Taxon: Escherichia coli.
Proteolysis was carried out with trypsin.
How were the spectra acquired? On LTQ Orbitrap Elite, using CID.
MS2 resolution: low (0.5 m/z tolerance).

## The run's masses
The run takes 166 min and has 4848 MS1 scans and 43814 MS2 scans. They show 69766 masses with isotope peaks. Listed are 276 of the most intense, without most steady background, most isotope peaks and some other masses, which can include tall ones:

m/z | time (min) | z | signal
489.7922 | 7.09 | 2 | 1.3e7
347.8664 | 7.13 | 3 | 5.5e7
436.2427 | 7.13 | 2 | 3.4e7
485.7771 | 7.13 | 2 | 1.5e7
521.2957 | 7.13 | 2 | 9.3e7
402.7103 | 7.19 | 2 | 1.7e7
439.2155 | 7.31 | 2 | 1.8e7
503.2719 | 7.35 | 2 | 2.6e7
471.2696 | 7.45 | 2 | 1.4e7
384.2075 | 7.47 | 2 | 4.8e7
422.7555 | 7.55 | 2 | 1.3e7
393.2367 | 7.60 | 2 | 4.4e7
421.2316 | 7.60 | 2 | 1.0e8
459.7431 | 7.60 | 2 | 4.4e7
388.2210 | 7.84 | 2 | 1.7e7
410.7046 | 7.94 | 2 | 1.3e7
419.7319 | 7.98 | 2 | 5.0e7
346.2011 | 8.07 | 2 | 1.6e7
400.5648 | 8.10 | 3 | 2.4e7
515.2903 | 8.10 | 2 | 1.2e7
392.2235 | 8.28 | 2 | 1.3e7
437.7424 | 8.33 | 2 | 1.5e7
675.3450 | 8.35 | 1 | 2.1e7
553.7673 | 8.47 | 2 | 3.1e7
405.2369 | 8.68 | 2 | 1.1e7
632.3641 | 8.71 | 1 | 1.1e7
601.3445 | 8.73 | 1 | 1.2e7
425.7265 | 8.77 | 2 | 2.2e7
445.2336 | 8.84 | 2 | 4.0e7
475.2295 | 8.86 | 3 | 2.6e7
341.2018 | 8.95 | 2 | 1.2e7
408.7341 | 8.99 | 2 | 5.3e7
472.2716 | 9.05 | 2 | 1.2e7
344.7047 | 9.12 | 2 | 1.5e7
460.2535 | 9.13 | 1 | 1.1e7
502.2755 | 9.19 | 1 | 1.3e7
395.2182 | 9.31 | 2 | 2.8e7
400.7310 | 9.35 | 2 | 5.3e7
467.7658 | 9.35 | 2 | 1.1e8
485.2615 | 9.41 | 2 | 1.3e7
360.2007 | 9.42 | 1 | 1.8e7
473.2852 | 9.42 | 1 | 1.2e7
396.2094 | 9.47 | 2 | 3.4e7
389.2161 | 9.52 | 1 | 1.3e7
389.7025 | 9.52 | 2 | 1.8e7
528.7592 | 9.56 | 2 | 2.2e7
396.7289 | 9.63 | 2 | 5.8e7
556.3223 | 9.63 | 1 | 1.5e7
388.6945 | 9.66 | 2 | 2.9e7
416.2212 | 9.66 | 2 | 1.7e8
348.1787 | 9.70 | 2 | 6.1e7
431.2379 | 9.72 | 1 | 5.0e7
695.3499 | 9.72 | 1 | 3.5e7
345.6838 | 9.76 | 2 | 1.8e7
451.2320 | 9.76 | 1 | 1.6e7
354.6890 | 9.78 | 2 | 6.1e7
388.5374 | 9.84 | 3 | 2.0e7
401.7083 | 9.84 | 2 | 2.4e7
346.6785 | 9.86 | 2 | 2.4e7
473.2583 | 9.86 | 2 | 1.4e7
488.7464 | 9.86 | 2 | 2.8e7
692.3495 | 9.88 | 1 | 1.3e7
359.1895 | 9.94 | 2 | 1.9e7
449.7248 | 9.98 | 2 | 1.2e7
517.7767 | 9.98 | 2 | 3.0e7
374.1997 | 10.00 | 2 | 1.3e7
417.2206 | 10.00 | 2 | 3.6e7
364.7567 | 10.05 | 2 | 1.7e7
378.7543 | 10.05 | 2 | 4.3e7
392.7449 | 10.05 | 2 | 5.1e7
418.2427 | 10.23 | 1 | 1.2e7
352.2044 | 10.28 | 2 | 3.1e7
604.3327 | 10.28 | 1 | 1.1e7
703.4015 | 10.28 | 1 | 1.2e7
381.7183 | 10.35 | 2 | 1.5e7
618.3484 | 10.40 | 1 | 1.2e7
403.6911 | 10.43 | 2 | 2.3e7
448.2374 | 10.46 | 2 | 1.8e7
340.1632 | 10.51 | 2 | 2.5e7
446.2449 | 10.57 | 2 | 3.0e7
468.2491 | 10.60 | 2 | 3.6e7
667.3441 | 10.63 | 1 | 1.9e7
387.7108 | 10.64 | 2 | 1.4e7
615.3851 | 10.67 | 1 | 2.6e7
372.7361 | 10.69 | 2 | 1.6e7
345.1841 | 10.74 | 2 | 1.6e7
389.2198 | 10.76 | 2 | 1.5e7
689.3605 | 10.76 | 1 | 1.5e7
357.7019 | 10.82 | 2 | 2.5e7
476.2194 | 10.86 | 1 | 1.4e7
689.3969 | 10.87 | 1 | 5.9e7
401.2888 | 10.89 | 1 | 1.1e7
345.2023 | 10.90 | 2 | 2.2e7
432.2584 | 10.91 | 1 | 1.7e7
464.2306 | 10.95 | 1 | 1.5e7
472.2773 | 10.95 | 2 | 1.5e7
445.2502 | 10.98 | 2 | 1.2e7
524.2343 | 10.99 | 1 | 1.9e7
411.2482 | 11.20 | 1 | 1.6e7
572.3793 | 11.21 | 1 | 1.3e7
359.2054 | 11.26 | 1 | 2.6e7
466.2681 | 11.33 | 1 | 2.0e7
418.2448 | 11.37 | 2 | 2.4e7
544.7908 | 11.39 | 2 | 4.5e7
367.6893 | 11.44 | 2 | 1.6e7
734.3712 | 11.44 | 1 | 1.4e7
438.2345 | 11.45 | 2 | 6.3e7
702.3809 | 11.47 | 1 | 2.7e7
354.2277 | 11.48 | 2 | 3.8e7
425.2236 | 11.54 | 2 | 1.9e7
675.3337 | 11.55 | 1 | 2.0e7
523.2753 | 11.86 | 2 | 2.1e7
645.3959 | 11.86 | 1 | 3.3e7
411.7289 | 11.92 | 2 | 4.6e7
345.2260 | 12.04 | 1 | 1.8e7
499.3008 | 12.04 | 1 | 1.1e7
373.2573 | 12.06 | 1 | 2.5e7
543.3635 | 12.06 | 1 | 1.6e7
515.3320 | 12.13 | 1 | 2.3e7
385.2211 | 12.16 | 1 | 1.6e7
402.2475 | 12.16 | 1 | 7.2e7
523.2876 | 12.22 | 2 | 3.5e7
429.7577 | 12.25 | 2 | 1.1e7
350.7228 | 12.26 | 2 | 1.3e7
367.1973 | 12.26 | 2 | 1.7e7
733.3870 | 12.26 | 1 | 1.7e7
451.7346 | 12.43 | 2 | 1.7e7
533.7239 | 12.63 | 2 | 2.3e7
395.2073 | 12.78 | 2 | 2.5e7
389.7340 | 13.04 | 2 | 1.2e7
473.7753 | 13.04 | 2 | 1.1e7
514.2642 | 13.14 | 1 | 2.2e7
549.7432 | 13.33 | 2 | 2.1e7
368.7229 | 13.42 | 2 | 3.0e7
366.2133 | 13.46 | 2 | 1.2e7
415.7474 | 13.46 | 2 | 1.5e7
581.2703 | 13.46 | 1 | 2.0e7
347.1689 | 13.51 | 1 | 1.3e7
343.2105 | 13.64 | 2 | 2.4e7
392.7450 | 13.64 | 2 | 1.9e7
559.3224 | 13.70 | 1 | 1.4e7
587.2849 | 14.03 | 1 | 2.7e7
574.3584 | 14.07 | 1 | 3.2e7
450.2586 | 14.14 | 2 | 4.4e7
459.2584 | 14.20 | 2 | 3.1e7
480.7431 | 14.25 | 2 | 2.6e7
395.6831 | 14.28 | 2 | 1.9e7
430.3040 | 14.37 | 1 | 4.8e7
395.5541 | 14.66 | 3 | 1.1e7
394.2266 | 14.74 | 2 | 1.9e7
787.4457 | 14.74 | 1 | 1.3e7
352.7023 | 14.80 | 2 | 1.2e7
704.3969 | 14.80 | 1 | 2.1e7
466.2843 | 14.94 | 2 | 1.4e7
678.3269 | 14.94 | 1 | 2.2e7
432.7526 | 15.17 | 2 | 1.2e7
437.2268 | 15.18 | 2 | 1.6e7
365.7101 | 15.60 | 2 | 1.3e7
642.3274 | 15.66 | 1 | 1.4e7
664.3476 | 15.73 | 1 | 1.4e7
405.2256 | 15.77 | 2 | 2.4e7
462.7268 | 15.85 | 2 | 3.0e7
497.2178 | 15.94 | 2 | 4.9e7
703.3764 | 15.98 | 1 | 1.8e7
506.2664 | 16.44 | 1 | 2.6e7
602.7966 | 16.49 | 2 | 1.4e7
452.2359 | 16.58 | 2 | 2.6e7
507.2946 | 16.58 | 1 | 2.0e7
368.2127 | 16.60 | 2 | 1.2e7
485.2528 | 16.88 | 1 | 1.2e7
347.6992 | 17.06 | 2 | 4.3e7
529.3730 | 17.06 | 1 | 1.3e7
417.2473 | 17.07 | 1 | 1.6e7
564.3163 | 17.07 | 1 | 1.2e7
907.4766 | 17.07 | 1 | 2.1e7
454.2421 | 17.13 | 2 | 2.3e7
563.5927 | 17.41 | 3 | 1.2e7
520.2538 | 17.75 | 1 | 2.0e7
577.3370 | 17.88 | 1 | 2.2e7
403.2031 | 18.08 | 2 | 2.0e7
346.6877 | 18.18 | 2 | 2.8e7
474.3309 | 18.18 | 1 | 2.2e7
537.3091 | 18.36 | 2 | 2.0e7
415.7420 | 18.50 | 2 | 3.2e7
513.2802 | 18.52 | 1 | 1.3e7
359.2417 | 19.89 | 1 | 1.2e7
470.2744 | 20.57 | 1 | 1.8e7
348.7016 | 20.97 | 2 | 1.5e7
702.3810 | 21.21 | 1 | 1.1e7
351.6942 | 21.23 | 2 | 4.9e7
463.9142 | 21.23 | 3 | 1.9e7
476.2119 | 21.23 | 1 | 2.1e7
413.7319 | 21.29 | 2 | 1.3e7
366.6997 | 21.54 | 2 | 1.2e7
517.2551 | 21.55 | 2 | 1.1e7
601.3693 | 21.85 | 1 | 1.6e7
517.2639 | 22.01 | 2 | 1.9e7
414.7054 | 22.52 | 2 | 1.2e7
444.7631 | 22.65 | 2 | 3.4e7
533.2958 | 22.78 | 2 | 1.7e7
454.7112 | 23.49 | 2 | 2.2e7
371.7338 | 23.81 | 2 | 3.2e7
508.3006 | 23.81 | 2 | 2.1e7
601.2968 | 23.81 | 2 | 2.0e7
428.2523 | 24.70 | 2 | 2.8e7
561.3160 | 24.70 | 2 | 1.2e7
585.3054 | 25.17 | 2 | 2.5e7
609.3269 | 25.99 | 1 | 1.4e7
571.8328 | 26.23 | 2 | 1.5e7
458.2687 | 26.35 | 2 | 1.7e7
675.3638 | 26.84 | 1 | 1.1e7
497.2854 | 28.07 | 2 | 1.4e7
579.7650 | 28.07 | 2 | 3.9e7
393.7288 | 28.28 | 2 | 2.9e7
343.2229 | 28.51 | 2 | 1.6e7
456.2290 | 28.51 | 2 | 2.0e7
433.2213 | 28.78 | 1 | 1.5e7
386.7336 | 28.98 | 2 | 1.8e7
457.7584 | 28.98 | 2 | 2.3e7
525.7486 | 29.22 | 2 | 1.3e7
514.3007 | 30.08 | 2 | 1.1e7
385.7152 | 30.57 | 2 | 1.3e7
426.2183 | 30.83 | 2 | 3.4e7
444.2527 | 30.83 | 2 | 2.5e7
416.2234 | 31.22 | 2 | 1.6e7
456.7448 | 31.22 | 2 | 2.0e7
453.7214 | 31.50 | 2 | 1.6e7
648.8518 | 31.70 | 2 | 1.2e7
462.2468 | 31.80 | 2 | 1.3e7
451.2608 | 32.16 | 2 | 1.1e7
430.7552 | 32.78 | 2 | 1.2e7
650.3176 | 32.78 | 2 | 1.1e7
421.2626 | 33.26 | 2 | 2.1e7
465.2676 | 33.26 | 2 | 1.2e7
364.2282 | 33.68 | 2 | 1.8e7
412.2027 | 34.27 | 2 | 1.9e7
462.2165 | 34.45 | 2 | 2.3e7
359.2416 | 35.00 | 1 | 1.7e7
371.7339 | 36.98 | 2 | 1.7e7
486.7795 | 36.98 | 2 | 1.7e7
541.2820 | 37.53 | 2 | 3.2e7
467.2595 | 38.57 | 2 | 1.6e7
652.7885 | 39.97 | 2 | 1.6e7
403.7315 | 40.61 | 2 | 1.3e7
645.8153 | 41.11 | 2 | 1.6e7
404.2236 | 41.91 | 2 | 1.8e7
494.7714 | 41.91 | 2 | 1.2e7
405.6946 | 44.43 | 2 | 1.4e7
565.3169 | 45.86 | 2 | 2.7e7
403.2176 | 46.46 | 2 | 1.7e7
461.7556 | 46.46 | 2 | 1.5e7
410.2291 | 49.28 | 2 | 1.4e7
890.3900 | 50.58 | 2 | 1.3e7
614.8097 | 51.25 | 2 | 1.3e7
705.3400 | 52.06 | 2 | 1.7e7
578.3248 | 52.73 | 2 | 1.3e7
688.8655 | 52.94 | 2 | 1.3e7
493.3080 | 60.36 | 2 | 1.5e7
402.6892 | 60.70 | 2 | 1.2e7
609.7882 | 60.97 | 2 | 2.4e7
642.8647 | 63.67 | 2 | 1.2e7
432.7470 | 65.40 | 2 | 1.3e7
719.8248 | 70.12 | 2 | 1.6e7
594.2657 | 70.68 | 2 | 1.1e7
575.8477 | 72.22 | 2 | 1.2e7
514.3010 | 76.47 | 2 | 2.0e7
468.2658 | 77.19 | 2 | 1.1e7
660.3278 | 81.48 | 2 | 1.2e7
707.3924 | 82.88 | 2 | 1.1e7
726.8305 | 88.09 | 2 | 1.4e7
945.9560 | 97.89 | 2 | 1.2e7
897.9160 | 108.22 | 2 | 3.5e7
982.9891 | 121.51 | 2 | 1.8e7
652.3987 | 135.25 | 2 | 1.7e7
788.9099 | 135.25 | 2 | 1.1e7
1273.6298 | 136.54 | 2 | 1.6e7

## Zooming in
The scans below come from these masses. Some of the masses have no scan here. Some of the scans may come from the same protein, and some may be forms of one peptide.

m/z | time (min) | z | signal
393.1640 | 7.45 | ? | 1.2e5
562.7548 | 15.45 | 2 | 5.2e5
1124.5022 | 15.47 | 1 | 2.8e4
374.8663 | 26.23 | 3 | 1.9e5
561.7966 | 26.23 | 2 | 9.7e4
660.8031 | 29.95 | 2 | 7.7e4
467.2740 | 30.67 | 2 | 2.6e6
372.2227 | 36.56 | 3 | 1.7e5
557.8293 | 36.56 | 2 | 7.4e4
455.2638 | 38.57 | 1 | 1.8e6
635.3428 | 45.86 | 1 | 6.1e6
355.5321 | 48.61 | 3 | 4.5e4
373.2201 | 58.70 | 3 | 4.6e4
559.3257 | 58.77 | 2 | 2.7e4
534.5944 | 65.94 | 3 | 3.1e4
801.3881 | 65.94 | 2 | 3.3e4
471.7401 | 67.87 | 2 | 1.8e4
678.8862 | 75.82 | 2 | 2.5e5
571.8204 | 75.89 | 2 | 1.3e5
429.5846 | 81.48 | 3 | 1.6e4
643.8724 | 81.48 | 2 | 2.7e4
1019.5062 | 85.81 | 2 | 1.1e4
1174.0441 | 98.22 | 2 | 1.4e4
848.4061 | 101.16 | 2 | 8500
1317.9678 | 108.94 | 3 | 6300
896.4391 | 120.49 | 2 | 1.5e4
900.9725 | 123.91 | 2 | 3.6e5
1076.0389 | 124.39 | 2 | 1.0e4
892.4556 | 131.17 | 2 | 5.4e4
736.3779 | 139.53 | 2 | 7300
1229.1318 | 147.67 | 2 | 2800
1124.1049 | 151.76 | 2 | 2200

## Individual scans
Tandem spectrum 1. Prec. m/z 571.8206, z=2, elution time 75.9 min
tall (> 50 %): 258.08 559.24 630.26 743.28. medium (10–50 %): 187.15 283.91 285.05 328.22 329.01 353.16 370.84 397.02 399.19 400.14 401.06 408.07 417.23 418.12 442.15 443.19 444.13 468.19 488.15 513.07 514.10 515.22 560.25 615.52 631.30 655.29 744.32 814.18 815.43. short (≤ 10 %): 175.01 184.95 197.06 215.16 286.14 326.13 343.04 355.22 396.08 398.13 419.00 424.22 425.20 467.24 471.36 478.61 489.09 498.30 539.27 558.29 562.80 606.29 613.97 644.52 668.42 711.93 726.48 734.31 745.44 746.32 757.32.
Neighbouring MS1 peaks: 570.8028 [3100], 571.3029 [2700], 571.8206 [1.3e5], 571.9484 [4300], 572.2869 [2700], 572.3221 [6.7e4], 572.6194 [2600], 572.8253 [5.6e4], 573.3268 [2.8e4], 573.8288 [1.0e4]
Best match: DAAAALAAANKR
Confidence: very high
Lower-ranked matches: none close
Peaks accounted for: 630.26 y6 | 743.28 y7 | 559.24 y5 | 258.08 b3 | 488.15 y4 | 631.30 y6 13C | 400.14 b5 | 329.01 b4 | 187.15 b2 | 744.32 y7 13C | 443.19 y9++ | 513.07 b6 | 417.23 y3 | 655.29 b8 | 560.25 y5 13C | 399.19 y3-H2O | 175.01 y1 | 489.09 y4 13C | 562.80 parent-H2O++ | 478.61 y10++

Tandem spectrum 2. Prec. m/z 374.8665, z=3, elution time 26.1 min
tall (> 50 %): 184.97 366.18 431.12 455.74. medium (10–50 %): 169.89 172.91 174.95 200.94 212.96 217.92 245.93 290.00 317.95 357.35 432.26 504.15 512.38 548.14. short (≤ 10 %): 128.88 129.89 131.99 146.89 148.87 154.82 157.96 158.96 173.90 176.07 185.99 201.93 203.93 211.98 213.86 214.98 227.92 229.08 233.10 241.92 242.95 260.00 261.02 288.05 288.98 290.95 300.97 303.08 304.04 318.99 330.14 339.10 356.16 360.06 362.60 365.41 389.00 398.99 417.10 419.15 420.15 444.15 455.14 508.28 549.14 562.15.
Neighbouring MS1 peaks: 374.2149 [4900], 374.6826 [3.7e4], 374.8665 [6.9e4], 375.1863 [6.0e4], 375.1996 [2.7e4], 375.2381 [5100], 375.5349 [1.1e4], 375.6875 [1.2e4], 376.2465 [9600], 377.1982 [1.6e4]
Best match: VIADYEERK
Confidence: very high
Lower-ranked matches: none close
Peaks accounted for: 455.74 y7++ | 184.97 a2 | 212.96 b2 | 512.38 y8++ | 303.08 y2 | 562.15 b5

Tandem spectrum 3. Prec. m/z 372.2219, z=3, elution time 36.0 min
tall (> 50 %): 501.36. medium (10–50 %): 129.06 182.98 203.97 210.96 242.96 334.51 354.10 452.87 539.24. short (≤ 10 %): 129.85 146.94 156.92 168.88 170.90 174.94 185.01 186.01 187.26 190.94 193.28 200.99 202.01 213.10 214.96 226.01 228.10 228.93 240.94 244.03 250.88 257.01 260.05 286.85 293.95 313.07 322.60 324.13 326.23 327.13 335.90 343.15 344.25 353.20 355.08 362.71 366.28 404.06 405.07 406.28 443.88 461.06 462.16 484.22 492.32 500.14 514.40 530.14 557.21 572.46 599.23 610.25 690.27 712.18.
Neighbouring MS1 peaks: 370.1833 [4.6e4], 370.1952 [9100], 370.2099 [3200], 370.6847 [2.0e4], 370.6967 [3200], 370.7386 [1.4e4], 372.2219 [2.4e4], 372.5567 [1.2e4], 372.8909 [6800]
Best match: LPTLTADQKK
Confidence: very high
Lower-ranked matches: none close
Peaks accounted for: 501.36 y9++ | 452.87 y8++ | 210.96 b2 | 129.06 y1-H2O | 334.51 y9+++ | 443.88 y8-H2O++

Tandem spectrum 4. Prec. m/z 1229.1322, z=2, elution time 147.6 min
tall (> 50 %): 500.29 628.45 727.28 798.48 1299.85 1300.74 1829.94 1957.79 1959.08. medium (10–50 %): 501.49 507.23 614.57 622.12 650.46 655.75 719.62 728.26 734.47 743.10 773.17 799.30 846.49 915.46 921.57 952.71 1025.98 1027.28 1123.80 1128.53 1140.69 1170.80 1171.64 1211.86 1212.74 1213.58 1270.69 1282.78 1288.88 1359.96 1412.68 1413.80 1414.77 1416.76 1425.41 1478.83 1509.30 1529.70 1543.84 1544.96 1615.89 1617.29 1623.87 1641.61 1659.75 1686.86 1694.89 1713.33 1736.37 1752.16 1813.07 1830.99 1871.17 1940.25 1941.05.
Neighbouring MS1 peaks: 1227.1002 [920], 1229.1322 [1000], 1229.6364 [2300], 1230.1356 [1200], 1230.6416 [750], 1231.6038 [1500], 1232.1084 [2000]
Best match: SNNNGATLAAMLEATSLAVQPDLR
Confidence: high
Lower-ranked matches: none close
Peaks accounted for: 500.29 y4 | 727.28 y6 | 798.48 y7 | 1957.79 b20 | 1829.94 b19 | 628.45 y5 | 1299.85 y12 | 1300.74 y12 13C | 728.26 y6 13C | 1170.80 y11 | 1830.99 b19 13C | 1544.96 y14 13C | 1171.64 y11 13C | 1543.84 y14 | 799.30 y7 13C | 1140.69 b12-H2O | 1128.53 y22++ | 1659.75 b17 | 1282.78 y12-NH3 | 650.46 y12++ | 1412.68 y13 | 1270.69 b13-NH3

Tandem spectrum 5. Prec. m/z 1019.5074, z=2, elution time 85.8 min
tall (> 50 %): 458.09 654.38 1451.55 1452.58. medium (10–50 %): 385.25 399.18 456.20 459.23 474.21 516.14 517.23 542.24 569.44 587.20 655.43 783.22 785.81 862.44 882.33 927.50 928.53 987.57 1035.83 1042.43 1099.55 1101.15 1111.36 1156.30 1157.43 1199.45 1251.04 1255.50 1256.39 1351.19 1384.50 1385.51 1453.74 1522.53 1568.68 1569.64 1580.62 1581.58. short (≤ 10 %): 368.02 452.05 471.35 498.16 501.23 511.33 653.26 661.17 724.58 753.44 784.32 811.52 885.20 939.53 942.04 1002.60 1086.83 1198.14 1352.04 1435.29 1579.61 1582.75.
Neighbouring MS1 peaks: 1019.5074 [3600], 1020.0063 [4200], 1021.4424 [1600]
Best match: AMLAEAPVVNDGSEPVPEGR
Confidence: high
Lower-ranked matches: none close
Peaks accounted for: 1451.55 y14 | 1452.58 y14 13C | 458.09 y4 | 654.38 y6 | 1255.50 y12 | 1580.62 b16 | 1384.50 b14 | 1156.30 y11 | 1581.58 b16 13C | 1256.39 y12 13C | 587.20 b6 | 1157.43 y11 13C | 1042.43 y10 | 655.43 y6 13C | 783.22 y7 or b8 | 1522.53 y15 | 459.23 y4 13C | 1385.51 b14 13C | 882.33 b9 | 516.14 b5 | 1111.36 b11 | 498.16 b5-H2O

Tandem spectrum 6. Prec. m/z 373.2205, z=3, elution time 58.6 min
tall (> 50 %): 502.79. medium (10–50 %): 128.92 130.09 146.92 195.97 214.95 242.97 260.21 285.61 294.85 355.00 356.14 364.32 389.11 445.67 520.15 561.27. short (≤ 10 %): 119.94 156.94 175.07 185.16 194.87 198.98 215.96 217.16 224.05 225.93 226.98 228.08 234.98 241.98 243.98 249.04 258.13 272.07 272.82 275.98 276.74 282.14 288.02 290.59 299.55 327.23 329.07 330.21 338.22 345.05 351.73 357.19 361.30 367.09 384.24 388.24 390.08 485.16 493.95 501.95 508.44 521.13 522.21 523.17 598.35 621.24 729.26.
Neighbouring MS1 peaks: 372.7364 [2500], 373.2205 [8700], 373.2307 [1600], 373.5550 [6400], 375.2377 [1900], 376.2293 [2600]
Best match: INRLTMLEK
Confidence: very high
Lower-ranked matches: none close
Peaks accounted for: 502.79 y8++ | 389.11 y3 | 146.92 y1 | 520.15 y4 | 445.67 y7++ | 128.92 y1-H2O | 275.98 y2 | 521.13 y4 13C | 598.35 b5 | 390.08 y3 13C | 228.08 b2 | 621.24 y5 | 249.04 b4++ | 384.24 b3 | 729.26 b6

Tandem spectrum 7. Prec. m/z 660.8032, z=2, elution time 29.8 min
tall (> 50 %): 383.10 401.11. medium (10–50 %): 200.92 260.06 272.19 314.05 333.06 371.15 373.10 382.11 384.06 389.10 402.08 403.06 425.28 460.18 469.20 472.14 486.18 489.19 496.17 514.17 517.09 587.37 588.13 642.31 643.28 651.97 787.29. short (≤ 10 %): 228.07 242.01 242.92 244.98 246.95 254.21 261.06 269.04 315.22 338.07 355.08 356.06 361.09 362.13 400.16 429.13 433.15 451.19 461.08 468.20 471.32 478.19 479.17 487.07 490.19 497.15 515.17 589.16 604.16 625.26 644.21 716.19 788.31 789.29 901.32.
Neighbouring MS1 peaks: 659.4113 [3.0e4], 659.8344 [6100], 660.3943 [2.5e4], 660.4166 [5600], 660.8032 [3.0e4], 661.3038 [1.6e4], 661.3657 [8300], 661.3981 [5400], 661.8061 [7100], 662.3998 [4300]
Best match: (pyro)-QYQNAEDTRGR
Confidence: very high
Lower-ranked matches: none close
Peaks accounted for: 489.19 y4 | 460.18 y8++ | 588.13 b5 | 371.15 y3-NH3 | 472.14 y4-NH3 | 651.97 parent-H2O++ | 787.29 y7-NH3 | 517.09 b4 | 246.95 a2 | 490.19 y4 13C | 788.31 y7-NH3 13C | 589.16 b5 13C | 901.32 y8-NH3 | 604.16 y5 | 471.32 y4-H2O

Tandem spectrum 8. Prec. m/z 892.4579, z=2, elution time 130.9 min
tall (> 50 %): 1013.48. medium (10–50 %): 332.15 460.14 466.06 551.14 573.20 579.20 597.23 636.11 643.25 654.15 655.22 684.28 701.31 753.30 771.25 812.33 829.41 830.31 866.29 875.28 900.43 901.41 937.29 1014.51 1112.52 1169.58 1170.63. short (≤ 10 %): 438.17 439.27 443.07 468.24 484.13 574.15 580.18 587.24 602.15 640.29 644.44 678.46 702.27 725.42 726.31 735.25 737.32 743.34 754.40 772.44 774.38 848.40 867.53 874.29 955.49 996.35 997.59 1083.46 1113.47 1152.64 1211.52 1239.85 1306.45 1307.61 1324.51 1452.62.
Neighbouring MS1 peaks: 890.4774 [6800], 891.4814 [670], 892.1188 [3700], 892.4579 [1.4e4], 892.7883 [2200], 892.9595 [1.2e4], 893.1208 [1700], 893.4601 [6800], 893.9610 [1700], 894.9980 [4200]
Best match: EMN(-nh3)GSLGVLAQQLQNAK
Confidence: moderate
Lower-ranked matches: none close
Peaks accounted for: 1013.48 y9 | 1014.51 y9 13C | 753.30 b8-H2O or y15-H2O++ | 1169.58 y11 | 654.15 b7-H2O | 829.41 y7 | 866.29 b9-H2O | 900.43 y8 | 701.31 y6 | 1170.63 y11 13C | 573.20 y5 | 937.29 b10-H2O | 460.14 y4 | 771.25 b8 | 830.31 y7 13C | 597.23 b6-H2O | 812.33 y7-NH3 | 332.15 y3 | 684.28 y6-NH3 | 901.41 y8 13C | 1112.52 y10 | 443.07 y4-NH3 | 1083.46 b11 | 574.15 y5 13C | 955.49 b10 | 1452.62 b14 | 484.13 b5-H2O | 1211.52 b12 | 702.27 y6 13C | 1306.45 b13-H2O | 772.44 b8 13C | 1324.51 b13 | 587.24 a6 | 1113.47 y10 13C | 1152.64 y11-NH3

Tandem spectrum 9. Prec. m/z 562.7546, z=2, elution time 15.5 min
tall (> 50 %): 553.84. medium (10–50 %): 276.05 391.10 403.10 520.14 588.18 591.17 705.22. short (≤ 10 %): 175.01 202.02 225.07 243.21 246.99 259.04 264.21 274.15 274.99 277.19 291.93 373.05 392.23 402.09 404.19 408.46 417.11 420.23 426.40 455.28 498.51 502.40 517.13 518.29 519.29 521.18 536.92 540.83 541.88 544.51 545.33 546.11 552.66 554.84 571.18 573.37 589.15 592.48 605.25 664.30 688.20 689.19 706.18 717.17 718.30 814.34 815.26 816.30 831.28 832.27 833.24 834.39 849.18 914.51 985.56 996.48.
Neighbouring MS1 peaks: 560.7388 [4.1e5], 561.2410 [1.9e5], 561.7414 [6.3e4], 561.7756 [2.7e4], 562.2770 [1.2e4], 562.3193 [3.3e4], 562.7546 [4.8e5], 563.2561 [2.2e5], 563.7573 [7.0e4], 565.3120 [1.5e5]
Best match: QYQNAEDTR
Confidence: very high
Lower-ranked matches: none close
Peaks accounted for: 553.84 parent-H2O++ | 520.14 y4 | 276.05 y2 | 391.10 y3 | 588.18 b5-NH3 | 403.10 b3-NH3 | 705.22 y6 | 591.17 y5 | 517.13 b4-NH3 | 833.24 y7 | 831.28 b7-H2O | 589.15 b5-NH3 13C | 291.93 b2 | 404.19 b3-NH3 13C | 521.18 y4 13C | 274.99 b2-NH3 | 849.18 b7 | 688.20 y6-NH3 | 417.11 y7++ | 717.17 b6-NH3 | 175.01 y1 | 834.39 y7 13C | 518.29 b4-NH3 13C | 259.04 y2-NH3 | 816.30 y7-NH3 | 815.26 y7-H2O | 420.23 b3 | 689.19 y6-NH3 13C

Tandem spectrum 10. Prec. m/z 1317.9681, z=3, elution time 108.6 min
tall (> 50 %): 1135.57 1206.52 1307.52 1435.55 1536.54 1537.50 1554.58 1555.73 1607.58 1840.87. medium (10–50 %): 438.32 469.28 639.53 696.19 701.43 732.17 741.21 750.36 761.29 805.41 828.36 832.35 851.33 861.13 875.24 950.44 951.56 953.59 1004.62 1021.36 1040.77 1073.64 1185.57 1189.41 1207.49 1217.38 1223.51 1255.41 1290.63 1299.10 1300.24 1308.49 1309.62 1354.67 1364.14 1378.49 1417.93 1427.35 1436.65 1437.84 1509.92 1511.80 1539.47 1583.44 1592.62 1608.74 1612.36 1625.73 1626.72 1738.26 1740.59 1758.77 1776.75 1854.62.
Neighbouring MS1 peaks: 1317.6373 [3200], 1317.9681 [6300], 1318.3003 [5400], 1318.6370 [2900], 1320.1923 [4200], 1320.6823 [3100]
Best match: not identified

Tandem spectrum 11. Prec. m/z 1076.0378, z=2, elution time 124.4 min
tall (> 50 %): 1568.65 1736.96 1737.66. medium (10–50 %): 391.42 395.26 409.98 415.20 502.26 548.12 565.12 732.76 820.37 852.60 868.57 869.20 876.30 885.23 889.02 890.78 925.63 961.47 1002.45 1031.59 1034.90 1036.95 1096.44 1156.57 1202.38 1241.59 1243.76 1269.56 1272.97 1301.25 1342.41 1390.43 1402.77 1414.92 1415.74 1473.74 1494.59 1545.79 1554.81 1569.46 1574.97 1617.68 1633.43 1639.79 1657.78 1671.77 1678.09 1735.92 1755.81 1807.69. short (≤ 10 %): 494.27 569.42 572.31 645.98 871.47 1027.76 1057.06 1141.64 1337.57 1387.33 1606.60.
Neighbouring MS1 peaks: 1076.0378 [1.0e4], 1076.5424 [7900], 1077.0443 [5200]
Best match: DSVIPAPEEGETATFIYVGR
Confidence: high
Lower-ranked matches: none close
Peaks accounted for: 1736.96 y16 | 1568.65 y14 | 869.20 y16++ | 925.63 y17++ | 820.37 y15++ | 1156.57 y10 | 1639.79 y15 | 1657.78 b16 | 1569.46 y14 13C | 415.20 b4 | 494.27 y4 or b5-H2O

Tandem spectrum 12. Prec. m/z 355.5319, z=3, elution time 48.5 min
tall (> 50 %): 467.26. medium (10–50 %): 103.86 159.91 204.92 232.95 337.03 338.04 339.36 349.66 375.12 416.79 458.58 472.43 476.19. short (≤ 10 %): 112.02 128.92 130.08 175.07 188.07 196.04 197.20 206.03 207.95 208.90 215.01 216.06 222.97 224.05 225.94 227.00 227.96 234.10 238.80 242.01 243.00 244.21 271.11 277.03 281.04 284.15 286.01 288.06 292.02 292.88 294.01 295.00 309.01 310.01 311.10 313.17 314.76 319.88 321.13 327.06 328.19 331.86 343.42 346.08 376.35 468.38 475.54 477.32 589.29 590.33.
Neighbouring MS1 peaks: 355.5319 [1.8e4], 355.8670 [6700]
Best match: MTDKLTSLR
Confidence: very high
Lower-ranked matches: none close
Peaks accounted for: 467.26 y8++ | 416.79 y7++ | 375.12 y3 | 476.19 y4 or b4 | 349.66 parent-H2O+++ | 232.95 b2 | 288.06 y2 | 215.01 b2-H2O | 175.07 y1

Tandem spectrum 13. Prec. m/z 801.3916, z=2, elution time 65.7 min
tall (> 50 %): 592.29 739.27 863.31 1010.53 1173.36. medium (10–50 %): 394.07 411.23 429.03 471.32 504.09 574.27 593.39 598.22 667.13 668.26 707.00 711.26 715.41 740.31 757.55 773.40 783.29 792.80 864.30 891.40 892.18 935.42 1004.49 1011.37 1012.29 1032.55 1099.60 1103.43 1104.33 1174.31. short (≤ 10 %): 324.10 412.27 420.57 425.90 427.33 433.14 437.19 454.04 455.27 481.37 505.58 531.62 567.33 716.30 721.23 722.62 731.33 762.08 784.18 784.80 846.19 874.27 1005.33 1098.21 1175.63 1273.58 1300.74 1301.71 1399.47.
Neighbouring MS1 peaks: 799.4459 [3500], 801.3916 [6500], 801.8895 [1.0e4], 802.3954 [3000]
Best match: GDQKYFPVYANDGK
Confidence: high
Lower-ranked matches: none close
Peaks accounted for: 863.31 y8 | 1010.53 y9 | 1173.36 y10 | 739.27 b6 | 592.29 b5 | 1174.31 y10 13C | 864.30 y8 13C | 667.13 y6 | 1011.37 y9 13C | 574.27 b5-H2O | 740.31 b6 13C | 715.41 y12++ | 711.26 a6 | 504.09 y5 | 429.03 b4 | 593.39 b5 13C | 668.26 y6 13C | 935.42 b8 | 411.23 b4-H2O | 1301.71 y11 | 1098.21 b9 | 505.58 y9++ | 433.14 y4 | 846.19 y8-NH3 | 721.23 b6-H2O

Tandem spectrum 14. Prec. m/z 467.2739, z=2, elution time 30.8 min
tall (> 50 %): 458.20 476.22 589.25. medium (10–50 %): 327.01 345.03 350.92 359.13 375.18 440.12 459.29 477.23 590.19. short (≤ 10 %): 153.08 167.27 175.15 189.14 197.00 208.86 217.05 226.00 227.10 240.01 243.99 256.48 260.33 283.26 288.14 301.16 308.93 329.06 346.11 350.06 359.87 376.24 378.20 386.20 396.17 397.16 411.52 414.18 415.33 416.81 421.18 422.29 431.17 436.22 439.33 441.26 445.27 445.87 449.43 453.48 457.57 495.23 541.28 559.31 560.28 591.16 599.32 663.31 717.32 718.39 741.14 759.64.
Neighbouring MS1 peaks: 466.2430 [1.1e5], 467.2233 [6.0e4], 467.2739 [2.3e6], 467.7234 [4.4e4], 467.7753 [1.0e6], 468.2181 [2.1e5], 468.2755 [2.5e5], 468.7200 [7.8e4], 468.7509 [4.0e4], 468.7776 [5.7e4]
Relative to scan 12, the neutral mass is about 131.04 Da lighter. Shared peaks include scan 12's y1, y2, y3 and y7++.
Best match: TDKLTSLR
Confidence: very high
Lower-ranked matches: none close
Peaks accounted for: 476.22 y4 | 589.25 y5 | 359.13 y6++ | 590.19 y5 13C | 375.18 y3 | 477.23 y4 13C | 345.03 b3 | 327.01 b3-H2O | 440.12 b4-H2O | 717.32 y6 | 416.81 y7++ | 175.15 y1 | 217.05 b2 | 559.31 b5 | 189.14 a2 | 288.14 y2 | 541.28 b5-H2O | 718.39 y6 13C | 376.24 y3 13C | 560.28 b5 13C

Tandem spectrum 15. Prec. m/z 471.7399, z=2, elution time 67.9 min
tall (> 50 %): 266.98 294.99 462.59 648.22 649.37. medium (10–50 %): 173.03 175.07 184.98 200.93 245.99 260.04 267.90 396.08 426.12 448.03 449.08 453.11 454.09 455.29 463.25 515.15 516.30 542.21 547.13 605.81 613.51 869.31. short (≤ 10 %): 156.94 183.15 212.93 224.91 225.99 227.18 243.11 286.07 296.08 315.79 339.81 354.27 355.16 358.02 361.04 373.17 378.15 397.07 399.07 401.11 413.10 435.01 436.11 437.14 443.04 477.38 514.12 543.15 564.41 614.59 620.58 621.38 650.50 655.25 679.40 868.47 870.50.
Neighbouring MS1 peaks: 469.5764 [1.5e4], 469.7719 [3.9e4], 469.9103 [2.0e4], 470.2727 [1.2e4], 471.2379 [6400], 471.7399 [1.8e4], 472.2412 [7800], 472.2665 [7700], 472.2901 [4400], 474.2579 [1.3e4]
Best match: FFTVSDAR
Confidence: very high
Lower-ranked matches: none close
Peaks accounted for: 462.59 parent-H2O++ | 648.22 y6 | 266.98 a2 | 294.99 b2 | 448.03 y4 | 547.13 y5 | 245.99 y2 | 396.08 b3 | 449.08 y4 13C | 175.07 y1 | 361.04 y3 | 156.94 y1-H2O | 397.07 b3 13C | 378.15 b3-H2O

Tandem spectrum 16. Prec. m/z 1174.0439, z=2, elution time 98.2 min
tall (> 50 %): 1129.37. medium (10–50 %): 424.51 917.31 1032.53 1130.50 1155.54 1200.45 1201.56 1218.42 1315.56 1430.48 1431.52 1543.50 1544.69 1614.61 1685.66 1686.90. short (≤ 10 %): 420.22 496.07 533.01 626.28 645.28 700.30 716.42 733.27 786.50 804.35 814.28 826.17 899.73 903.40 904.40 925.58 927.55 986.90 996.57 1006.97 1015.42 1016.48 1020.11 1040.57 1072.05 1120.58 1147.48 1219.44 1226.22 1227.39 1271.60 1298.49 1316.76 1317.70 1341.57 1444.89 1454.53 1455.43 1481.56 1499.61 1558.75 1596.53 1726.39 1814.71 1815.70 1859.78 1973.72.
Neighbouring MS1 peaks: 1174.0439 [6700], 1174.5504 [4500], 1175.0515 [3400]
Best match: YQQLEAALDDAPENREEAVDA
Confidence: very high
Lower-ranked matches: none close
Peaks accounted for: 1129.37 y10 | 1200.45 y11 | 1430.48 y13 | 1543.50 y14 | 1431.52 y13 13C | 1544.69 y14 13C | 917.31 b8 | 1315.56 y12 or b12 | 1032.53 b9 or y9 | 1614.61 y15 | 1201.56 y11 13C | 1218.42 b11 | 1685.66 y16 | 1147.48 b10 | 420.22 b3 | 1814.71 y17 | 1015.42 b9-NH3 | 804.35 b7 | 986.90 b17++ | 645.28 b5-NH3 | 1219.44 b11 13C | 903.40 y8 | 533.01 b4 | 1016.48 b9-NH3 13C | 733.27 b6 | 1815.70 y17 13C | 1596.53 y15-H2O | 1558.75 b14

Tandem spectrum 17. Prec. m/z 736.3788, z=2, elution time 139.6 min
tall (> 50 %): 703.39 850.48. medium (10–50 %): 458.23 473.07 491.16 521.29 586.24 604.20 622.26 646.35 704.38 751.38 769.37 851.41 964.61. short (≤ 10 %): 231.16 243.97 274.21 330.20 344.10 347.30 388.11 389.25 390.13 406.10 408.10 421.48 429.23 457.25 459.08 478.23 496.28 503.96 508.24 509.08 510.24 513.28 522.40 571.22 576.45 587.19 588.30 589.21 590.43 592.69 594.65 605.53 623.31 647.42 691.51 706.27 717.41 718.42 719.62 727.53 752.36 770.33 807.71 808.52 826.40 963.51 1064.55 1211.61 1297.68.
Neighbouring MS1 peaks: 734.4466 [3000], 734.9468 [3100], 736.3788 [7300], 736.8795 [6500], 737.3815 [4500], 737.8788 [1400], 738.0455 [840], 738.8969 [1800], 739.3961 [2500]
Best match: EMFTLFGPQFVR
Confidence: very high
Lower-ranked matches: none close
Peaks accounted for: 850.48 y7 | 703.39 y6 | 851.41 y7 13C | 704.38 y6 13C | 604.20 b5-H2O | 646.35 y5 | 622.26 b5 | 751.38 b6-H2O | 491.16 b4-H2O | 769.37 b6 | 963.51 y8 | 808.52 b7-H2O | 1064.55 y9 | 770.33 b6 13C | 826.40 b7 | 274.21 y2 | 623.31 b5 13C | 509.08 b4 | 647.42 y5 13C | 752.36 b6-H2O 13C | 1297.68 b11 | 727.53 parent-H2O++ | 1211.61 y10 | 408.10 b3

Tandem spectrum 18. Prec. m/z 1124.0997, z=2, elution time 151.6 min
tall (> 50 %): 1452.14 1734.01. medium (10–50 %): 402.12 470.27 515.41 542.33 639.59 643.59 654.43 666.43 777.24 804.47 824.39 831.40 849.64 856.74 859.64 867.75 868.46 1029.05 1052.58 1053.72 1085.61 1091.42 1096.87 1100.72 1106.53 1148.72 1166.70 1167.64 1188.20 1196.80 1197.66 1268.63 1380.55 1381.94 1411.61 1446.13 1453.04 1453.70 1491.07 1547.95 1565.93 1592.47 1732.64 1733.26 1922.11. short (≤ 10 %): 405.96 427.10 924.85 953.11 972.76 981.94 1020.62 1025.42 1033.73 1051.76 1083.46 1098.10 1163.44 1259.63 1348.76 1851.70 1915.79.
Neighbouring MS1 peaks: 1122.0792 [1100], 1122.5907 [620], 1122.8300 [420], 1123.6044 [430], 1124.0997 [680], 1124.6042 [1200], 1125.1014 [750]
Best match: AAALGMPALAITDFTNLC(cam)GLVK
Confidence: high
Lower-ranked matches: none close
Peaks accounted for: 1452.14 y13 | 867.75 b10 | 1453.04 y13 13C | 1733.26 y16 | 515.41 b6 | 1148.72 y10-H2O | 1166.70 y10 | 1196.80 b13 | 1547.95 y14-NH3 | 849.64 b10-H2O | 1197.66 b13 13C | 1051.76 y9 | 1033.73 y9-H2O

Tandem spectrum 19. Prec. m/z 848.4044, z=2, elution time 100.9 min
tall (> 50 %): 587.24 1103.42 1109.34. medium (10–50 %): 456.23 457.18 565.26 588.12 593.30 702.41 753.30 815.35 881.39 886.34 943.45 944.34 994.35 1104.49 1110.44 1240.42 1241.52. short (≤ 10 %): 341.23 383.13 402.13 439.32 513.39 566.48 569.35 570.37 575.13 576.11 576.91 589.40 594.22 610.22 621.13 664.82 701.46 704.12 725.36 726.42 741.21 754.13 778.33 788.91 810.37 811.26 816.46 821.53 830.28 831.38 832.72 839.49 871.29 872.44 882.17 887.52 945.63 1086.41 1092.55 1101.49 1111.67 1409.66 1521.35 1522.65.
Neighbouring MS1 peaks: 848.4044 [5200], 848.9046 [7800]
Best match: (pyro)-QSGISHC(cam)GALDMPALR
Confidence: very high
Lower-ranked matches: none close
Peaks accounted for: 587.24 y5 | 1109.34 b11 | 1103.42 y10 | 943.45 y9 | 456.23 y4 or b5 | 1110.44 b11 13C | 1240.42 y11 or b12 | 588.12 y5 13C | 1104.49 y10 13C | 994.35 b10 | 944.34 y9 13C | 702.41 y6 | 815.35 y7 | 881.39 b9 | 753.30 b7 | 565.26 a6 | 886.34 y8 | 593.30 b6 | 754.13 b7 13C | 810.37 b8 | 816.46 y7 13C | 725.36 a7 | 575.13 b6-H2O | 839.49 parent-H2O++ | 811.26 b8 13C | 887.52 y8 13C | 1086.41 y10-NH3 | 570.37 y5-NH3 | 594.22 b6 13C | 569.35 y5-H2O

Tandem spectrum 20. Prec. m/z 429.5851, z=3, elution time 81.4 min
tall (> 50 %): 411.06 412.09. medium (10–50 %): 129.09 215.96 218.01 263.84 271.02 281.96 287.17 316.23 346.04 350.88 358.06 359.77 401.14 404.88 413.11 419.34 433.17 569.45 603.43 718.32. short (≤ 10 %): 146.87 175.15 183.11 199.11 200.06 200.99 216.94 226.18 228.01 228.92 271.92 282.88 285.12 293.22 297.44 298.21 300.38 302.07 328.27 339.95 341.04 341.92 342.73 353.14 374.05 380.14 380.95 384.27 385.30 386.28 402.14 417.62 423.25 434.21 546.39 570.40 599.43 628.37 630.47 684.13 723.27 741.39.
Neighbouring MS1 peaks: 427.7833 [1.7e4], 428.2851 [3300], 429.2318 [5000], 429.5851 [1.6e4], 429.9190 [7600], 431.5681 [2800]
Best match: VKDLLDGLSQAK
Confidence: very high
Lower-ranked matches: none close
Peaks accounted for: 433.17 y4 | 569.45 b5 | 603.43 y6 | 359.77 y7++ | 218.01 y2 | 350.88 y7-H2O++ | 129.09 y1-H2O | 718.32 y7 | 346.04 y3 | 741.39 b7 | 342.73 b6++ | 228.01 b2 | 546.39 y5 | 434.21 y4 13C | 570.40 b5 13C

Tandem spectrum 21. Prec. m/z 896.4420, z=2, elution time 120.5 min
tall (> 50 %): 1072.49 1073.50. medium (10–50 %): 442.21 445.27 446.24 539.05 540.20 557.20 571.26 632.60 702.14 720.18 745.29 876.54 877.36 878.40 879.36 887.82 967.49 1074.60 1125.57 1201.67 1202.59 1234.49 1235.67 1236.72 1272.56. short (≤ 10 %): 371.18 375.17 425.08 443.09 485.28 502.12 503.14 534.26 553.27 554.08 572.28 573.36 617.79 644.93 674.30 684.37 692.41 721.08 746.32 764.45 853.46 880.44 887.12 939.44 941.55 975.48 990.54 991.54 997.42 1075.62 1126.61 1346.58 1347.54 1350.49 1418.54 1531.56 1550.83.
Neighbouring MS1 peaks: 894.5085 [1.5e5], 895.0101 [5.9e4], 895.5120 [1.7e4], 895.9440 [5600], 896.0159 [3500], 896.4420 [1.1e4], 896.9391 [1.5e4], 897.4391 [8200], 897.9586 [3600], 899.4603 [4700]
Best match: MSVSDAEPVMLEQISR
Confidence: very high
Lower-ranked matches: none close
Peaks accounted for: 1072.49 y9 | 1073.50 y9 13C | 887.82 parent-H2O++ | 1201.67 y10 | 876.54 y7 | 720.18 b7 | 745.29 y6 | 702.14 b7-H2O | 877.36 y7 13C | 1202.59 y10 13C | 1272.56 y11 | 502.12 b5-H2O | 746.32 y6 13C | 721.08 b7 13C | 975.48 y8 | 375.17 y3 | 485.28 y4-H2O

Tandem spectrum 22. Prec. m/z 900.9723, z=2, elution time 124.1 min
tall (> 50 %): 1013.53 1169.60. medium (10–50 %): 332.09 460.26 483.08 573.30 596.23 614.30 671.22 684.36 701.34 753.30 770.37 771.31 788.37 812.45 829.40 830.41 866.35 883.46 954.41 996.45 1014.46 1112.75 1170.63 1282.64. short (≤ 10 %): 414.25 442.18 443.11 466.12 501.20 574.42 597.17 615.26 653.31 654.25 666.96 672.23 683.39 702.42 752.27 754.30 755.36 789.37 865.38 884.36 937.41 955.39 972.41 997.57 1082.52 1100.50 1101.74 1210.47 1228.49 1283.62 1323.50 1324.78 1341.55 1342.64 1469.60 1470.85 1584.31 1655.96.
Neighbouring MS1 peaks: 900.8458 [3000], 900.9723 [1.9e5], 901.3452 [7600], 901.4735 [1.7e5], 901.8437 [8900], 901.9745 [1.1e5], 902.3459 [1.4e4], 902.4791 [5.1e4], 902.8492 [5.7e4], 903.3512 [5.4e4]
Best match: EMNGSLGVLAQQLQNAK
Confidence: very high
Lower-ranked matches: none close
Peaks accounted for: 1013.53 y9 | 1169.60 y11 | 829.40 y7 | 1014.46 y9 13C | 883.46 y8-NH3 or b9-H2O | 770.37 b8-H2O | 701.34 y6 | 573.30 y5 | 1170.63 y11 13C | 460.26 y4 | 788.37 b8 | 671.22 b7-H2O | 1112.75 y10 | 830.41 y7 13C | 954.41 b10-H2O | 332.09 y3 | 614.30 b6-H2O | 684.36 y6-NH3 | 1282.64 y12 | 996.45 y9-NH3 | 812.45 y7-NH3 | 443.11 y4-NH3 | 1228.49 b12 | 702.42 y6 13C | 1210.47 b12-H2O | 1469.60 b14 | 1341.55 b13 | 1100.50 b11 | 574.42 y5 13C | 501.20 b5-H2O | 972.41 b10 | 1283.62 y12 13C | 442.18 y4-H2O | 1342.64 b13 13C | 1082.52 b11-H2O | 997.57 y9-NH3 13C | 683.39 y6-H2O | 789.37 b8 13C

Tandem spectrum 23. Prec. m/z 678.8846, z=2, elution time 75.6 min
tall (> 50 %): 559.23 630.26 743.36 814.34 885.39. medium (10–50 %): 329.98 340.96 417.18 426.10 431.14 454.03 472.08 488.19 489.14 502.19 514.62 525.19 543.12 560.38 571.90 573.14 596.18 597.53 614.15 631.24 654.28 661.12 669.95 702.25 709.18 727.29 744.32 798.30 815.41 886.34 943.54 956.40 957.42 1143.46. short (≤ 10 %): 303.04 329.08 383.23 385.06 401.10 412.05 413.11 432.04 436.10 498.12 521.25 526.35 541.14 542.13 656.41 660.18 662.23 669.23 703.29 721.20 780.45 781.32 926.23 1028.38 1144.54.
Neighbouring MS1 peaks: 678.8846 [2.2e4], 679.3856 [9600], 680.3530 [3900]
Against scan 1, the neutral mass is about 214.13 Da heavier. The peaks in common include that scan's y3, y4, y5, y6 and y7. Shifted by that mass: scan 1's b2 to 401.10 (b4 here), b3 to 472.08 (b5 here), b4 to 543.12 (b6 here), b5 to 614.15 (b7 here), b6 to 727.29 (b8 here).
Best match: TLDAAAALAAANKR
Confidence: very high
Lower-ranked matches: none close
Peaks accounted for: 630.26 y6 | 814.34 y8 | 885.39 y9 | 743.36 y7 | 559.23 y5 | 525.19 b6-H2O | 815.41 y8 13C | 488.19 y4 | 596.18 b7-H2O | 886.34 y9 13C | 631.24 y6 13C | 571.90 y12++ | 956.40 y10 | 454.03 b5-H2O | 614.15 b7 | 744.32 y7 13C | 329.98 b3 | 560.38 y5 13C | 472.08 b5 | 727.29 b8 | 709.18 b8-H2O | 417.18 y3 | 669.95 parent-H2O++ | 957.42 y10 13C | 543.12 b6 | 489.14 y4 13C | 798.30 b9 | 401.10 b4 | 541.14 y5-H2O | 526.35 b6-H2O 13C | 781.32 b9-NH3 | 303.04 y2

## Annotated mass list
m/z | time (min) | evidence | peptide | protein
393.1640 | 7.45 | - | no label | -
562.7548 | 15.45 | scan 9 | QYQNAEDTR | nuoG
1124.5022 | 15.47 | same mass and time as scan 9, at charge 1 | QYQNAEDTR | nuoG
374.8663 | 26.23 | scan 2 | VIADYEERK | glyS
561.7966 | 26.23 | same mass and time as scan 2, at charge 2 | VIADYEERK | glyS
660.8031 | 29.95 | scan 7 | (pyro)-QYQNAEDTRGR | nuoG
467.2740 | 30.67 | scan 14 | TDKLTSLR | talB
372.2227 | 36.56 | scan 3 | LPTLTADQKK | yiaF
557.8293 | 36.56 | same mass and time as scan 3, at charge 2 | LPTLTADQKK | yiaF
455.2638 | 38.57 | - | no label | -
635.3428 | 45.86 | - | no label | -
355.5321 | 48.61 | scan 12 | MTDKLTSLR | talB
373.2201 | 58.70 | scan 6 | INRLTMLEK | glyS
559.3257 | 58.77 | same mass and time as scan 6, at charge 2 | INRLTMLEK | glyS
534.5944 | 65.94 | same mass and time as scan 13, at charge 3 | GDQKYFPVYANDGK | glyS
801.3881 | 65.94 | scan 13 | GDQKYFPVYANDGK | glyS
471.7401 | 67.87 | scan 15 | FFTVSDAR | actP
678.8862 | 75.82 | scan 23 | TLDAAAALAAANKR | glyS
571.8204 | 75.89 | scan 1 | DAAAALAAANKR | glyS
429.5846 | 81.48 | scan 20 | VKDLLDGLSQAK | waaB
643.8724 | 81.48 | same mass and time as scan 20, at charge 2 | VKDLLDGLSQAK | waaB
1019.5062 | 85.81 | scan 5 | AMLAEAPVVNDGSEPVPEGR | mdlA
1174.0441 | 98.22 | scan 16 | YQQLEAALDDAPENREEAVDA | mdlA
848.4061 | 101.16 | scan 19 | (pyro)-QSGISHC(cam)GALDMPALR | pxpC
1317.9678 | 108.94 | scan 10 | no label | -
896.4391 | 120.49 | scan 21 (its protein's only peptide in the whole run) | MSVSDAEPVMLEQISR | phoQ (rests on one peptide)
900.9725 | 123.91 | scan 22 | EMNGSLGVLAQQLQNAK | yiaF
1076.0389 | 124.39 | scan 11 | DSVIPAPEEGETATFIYVGR | waaB
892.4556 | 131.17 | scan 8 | EMN(-nh3)GSLGVLAQQLQNAK (uncertain) | yiaF, if the peptide is right
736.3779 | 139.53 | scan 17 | EMFTLFGPQFVR | pyrF
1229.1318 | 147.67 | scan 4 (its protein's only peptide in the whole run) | SNNNGATLAAMLEATSLAVQPDLR | menH (rests on one peptide)
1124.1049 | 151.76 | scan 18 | AAALGMPALAITDFTNLC(cam)GLVK | dnaE

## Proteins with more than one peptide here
- Scans 1, 2, 6, 13 and 23: 5 peptides of Glycine--tRNA ligase beta subunit (glyS, P00961). These scans cover residues 215-223, 283-296, 572-585 and 666-674 of its 689 residues.
- Scans 3 and 22: 2 peptides of Uncharacterized protein YiaF (yiaF, P0ADK2). These scans cover residues 52-61 and 113-129 of its 236 residues. Scan 8 may belong here too.
- Scans 5 and 16: 2 peptides of Multidrug resistance-like ATP-binding protein MdlA (mdlA, P77265). These scans cover residues 313-332 and 570-590 of its 590 residues.
- Scans 7 and 9: 2 peptides of NADH-quinone oxidoreductase subunit G (nuoG, P33602). These scans cover residues 52-62 of its 908 residues.
- Scans 11 and 20: 2 peptides of Lipopolysaccharide 1,6-galactosyltransferase (waaB, P27127). These scans cover residues 167-186 and 195-206 of its 359 residues.
- Scans 12 and 14: 2 peptides of Transaldolase B (talB, P0A871). These scans cover residues 1-9 of its 317 residues.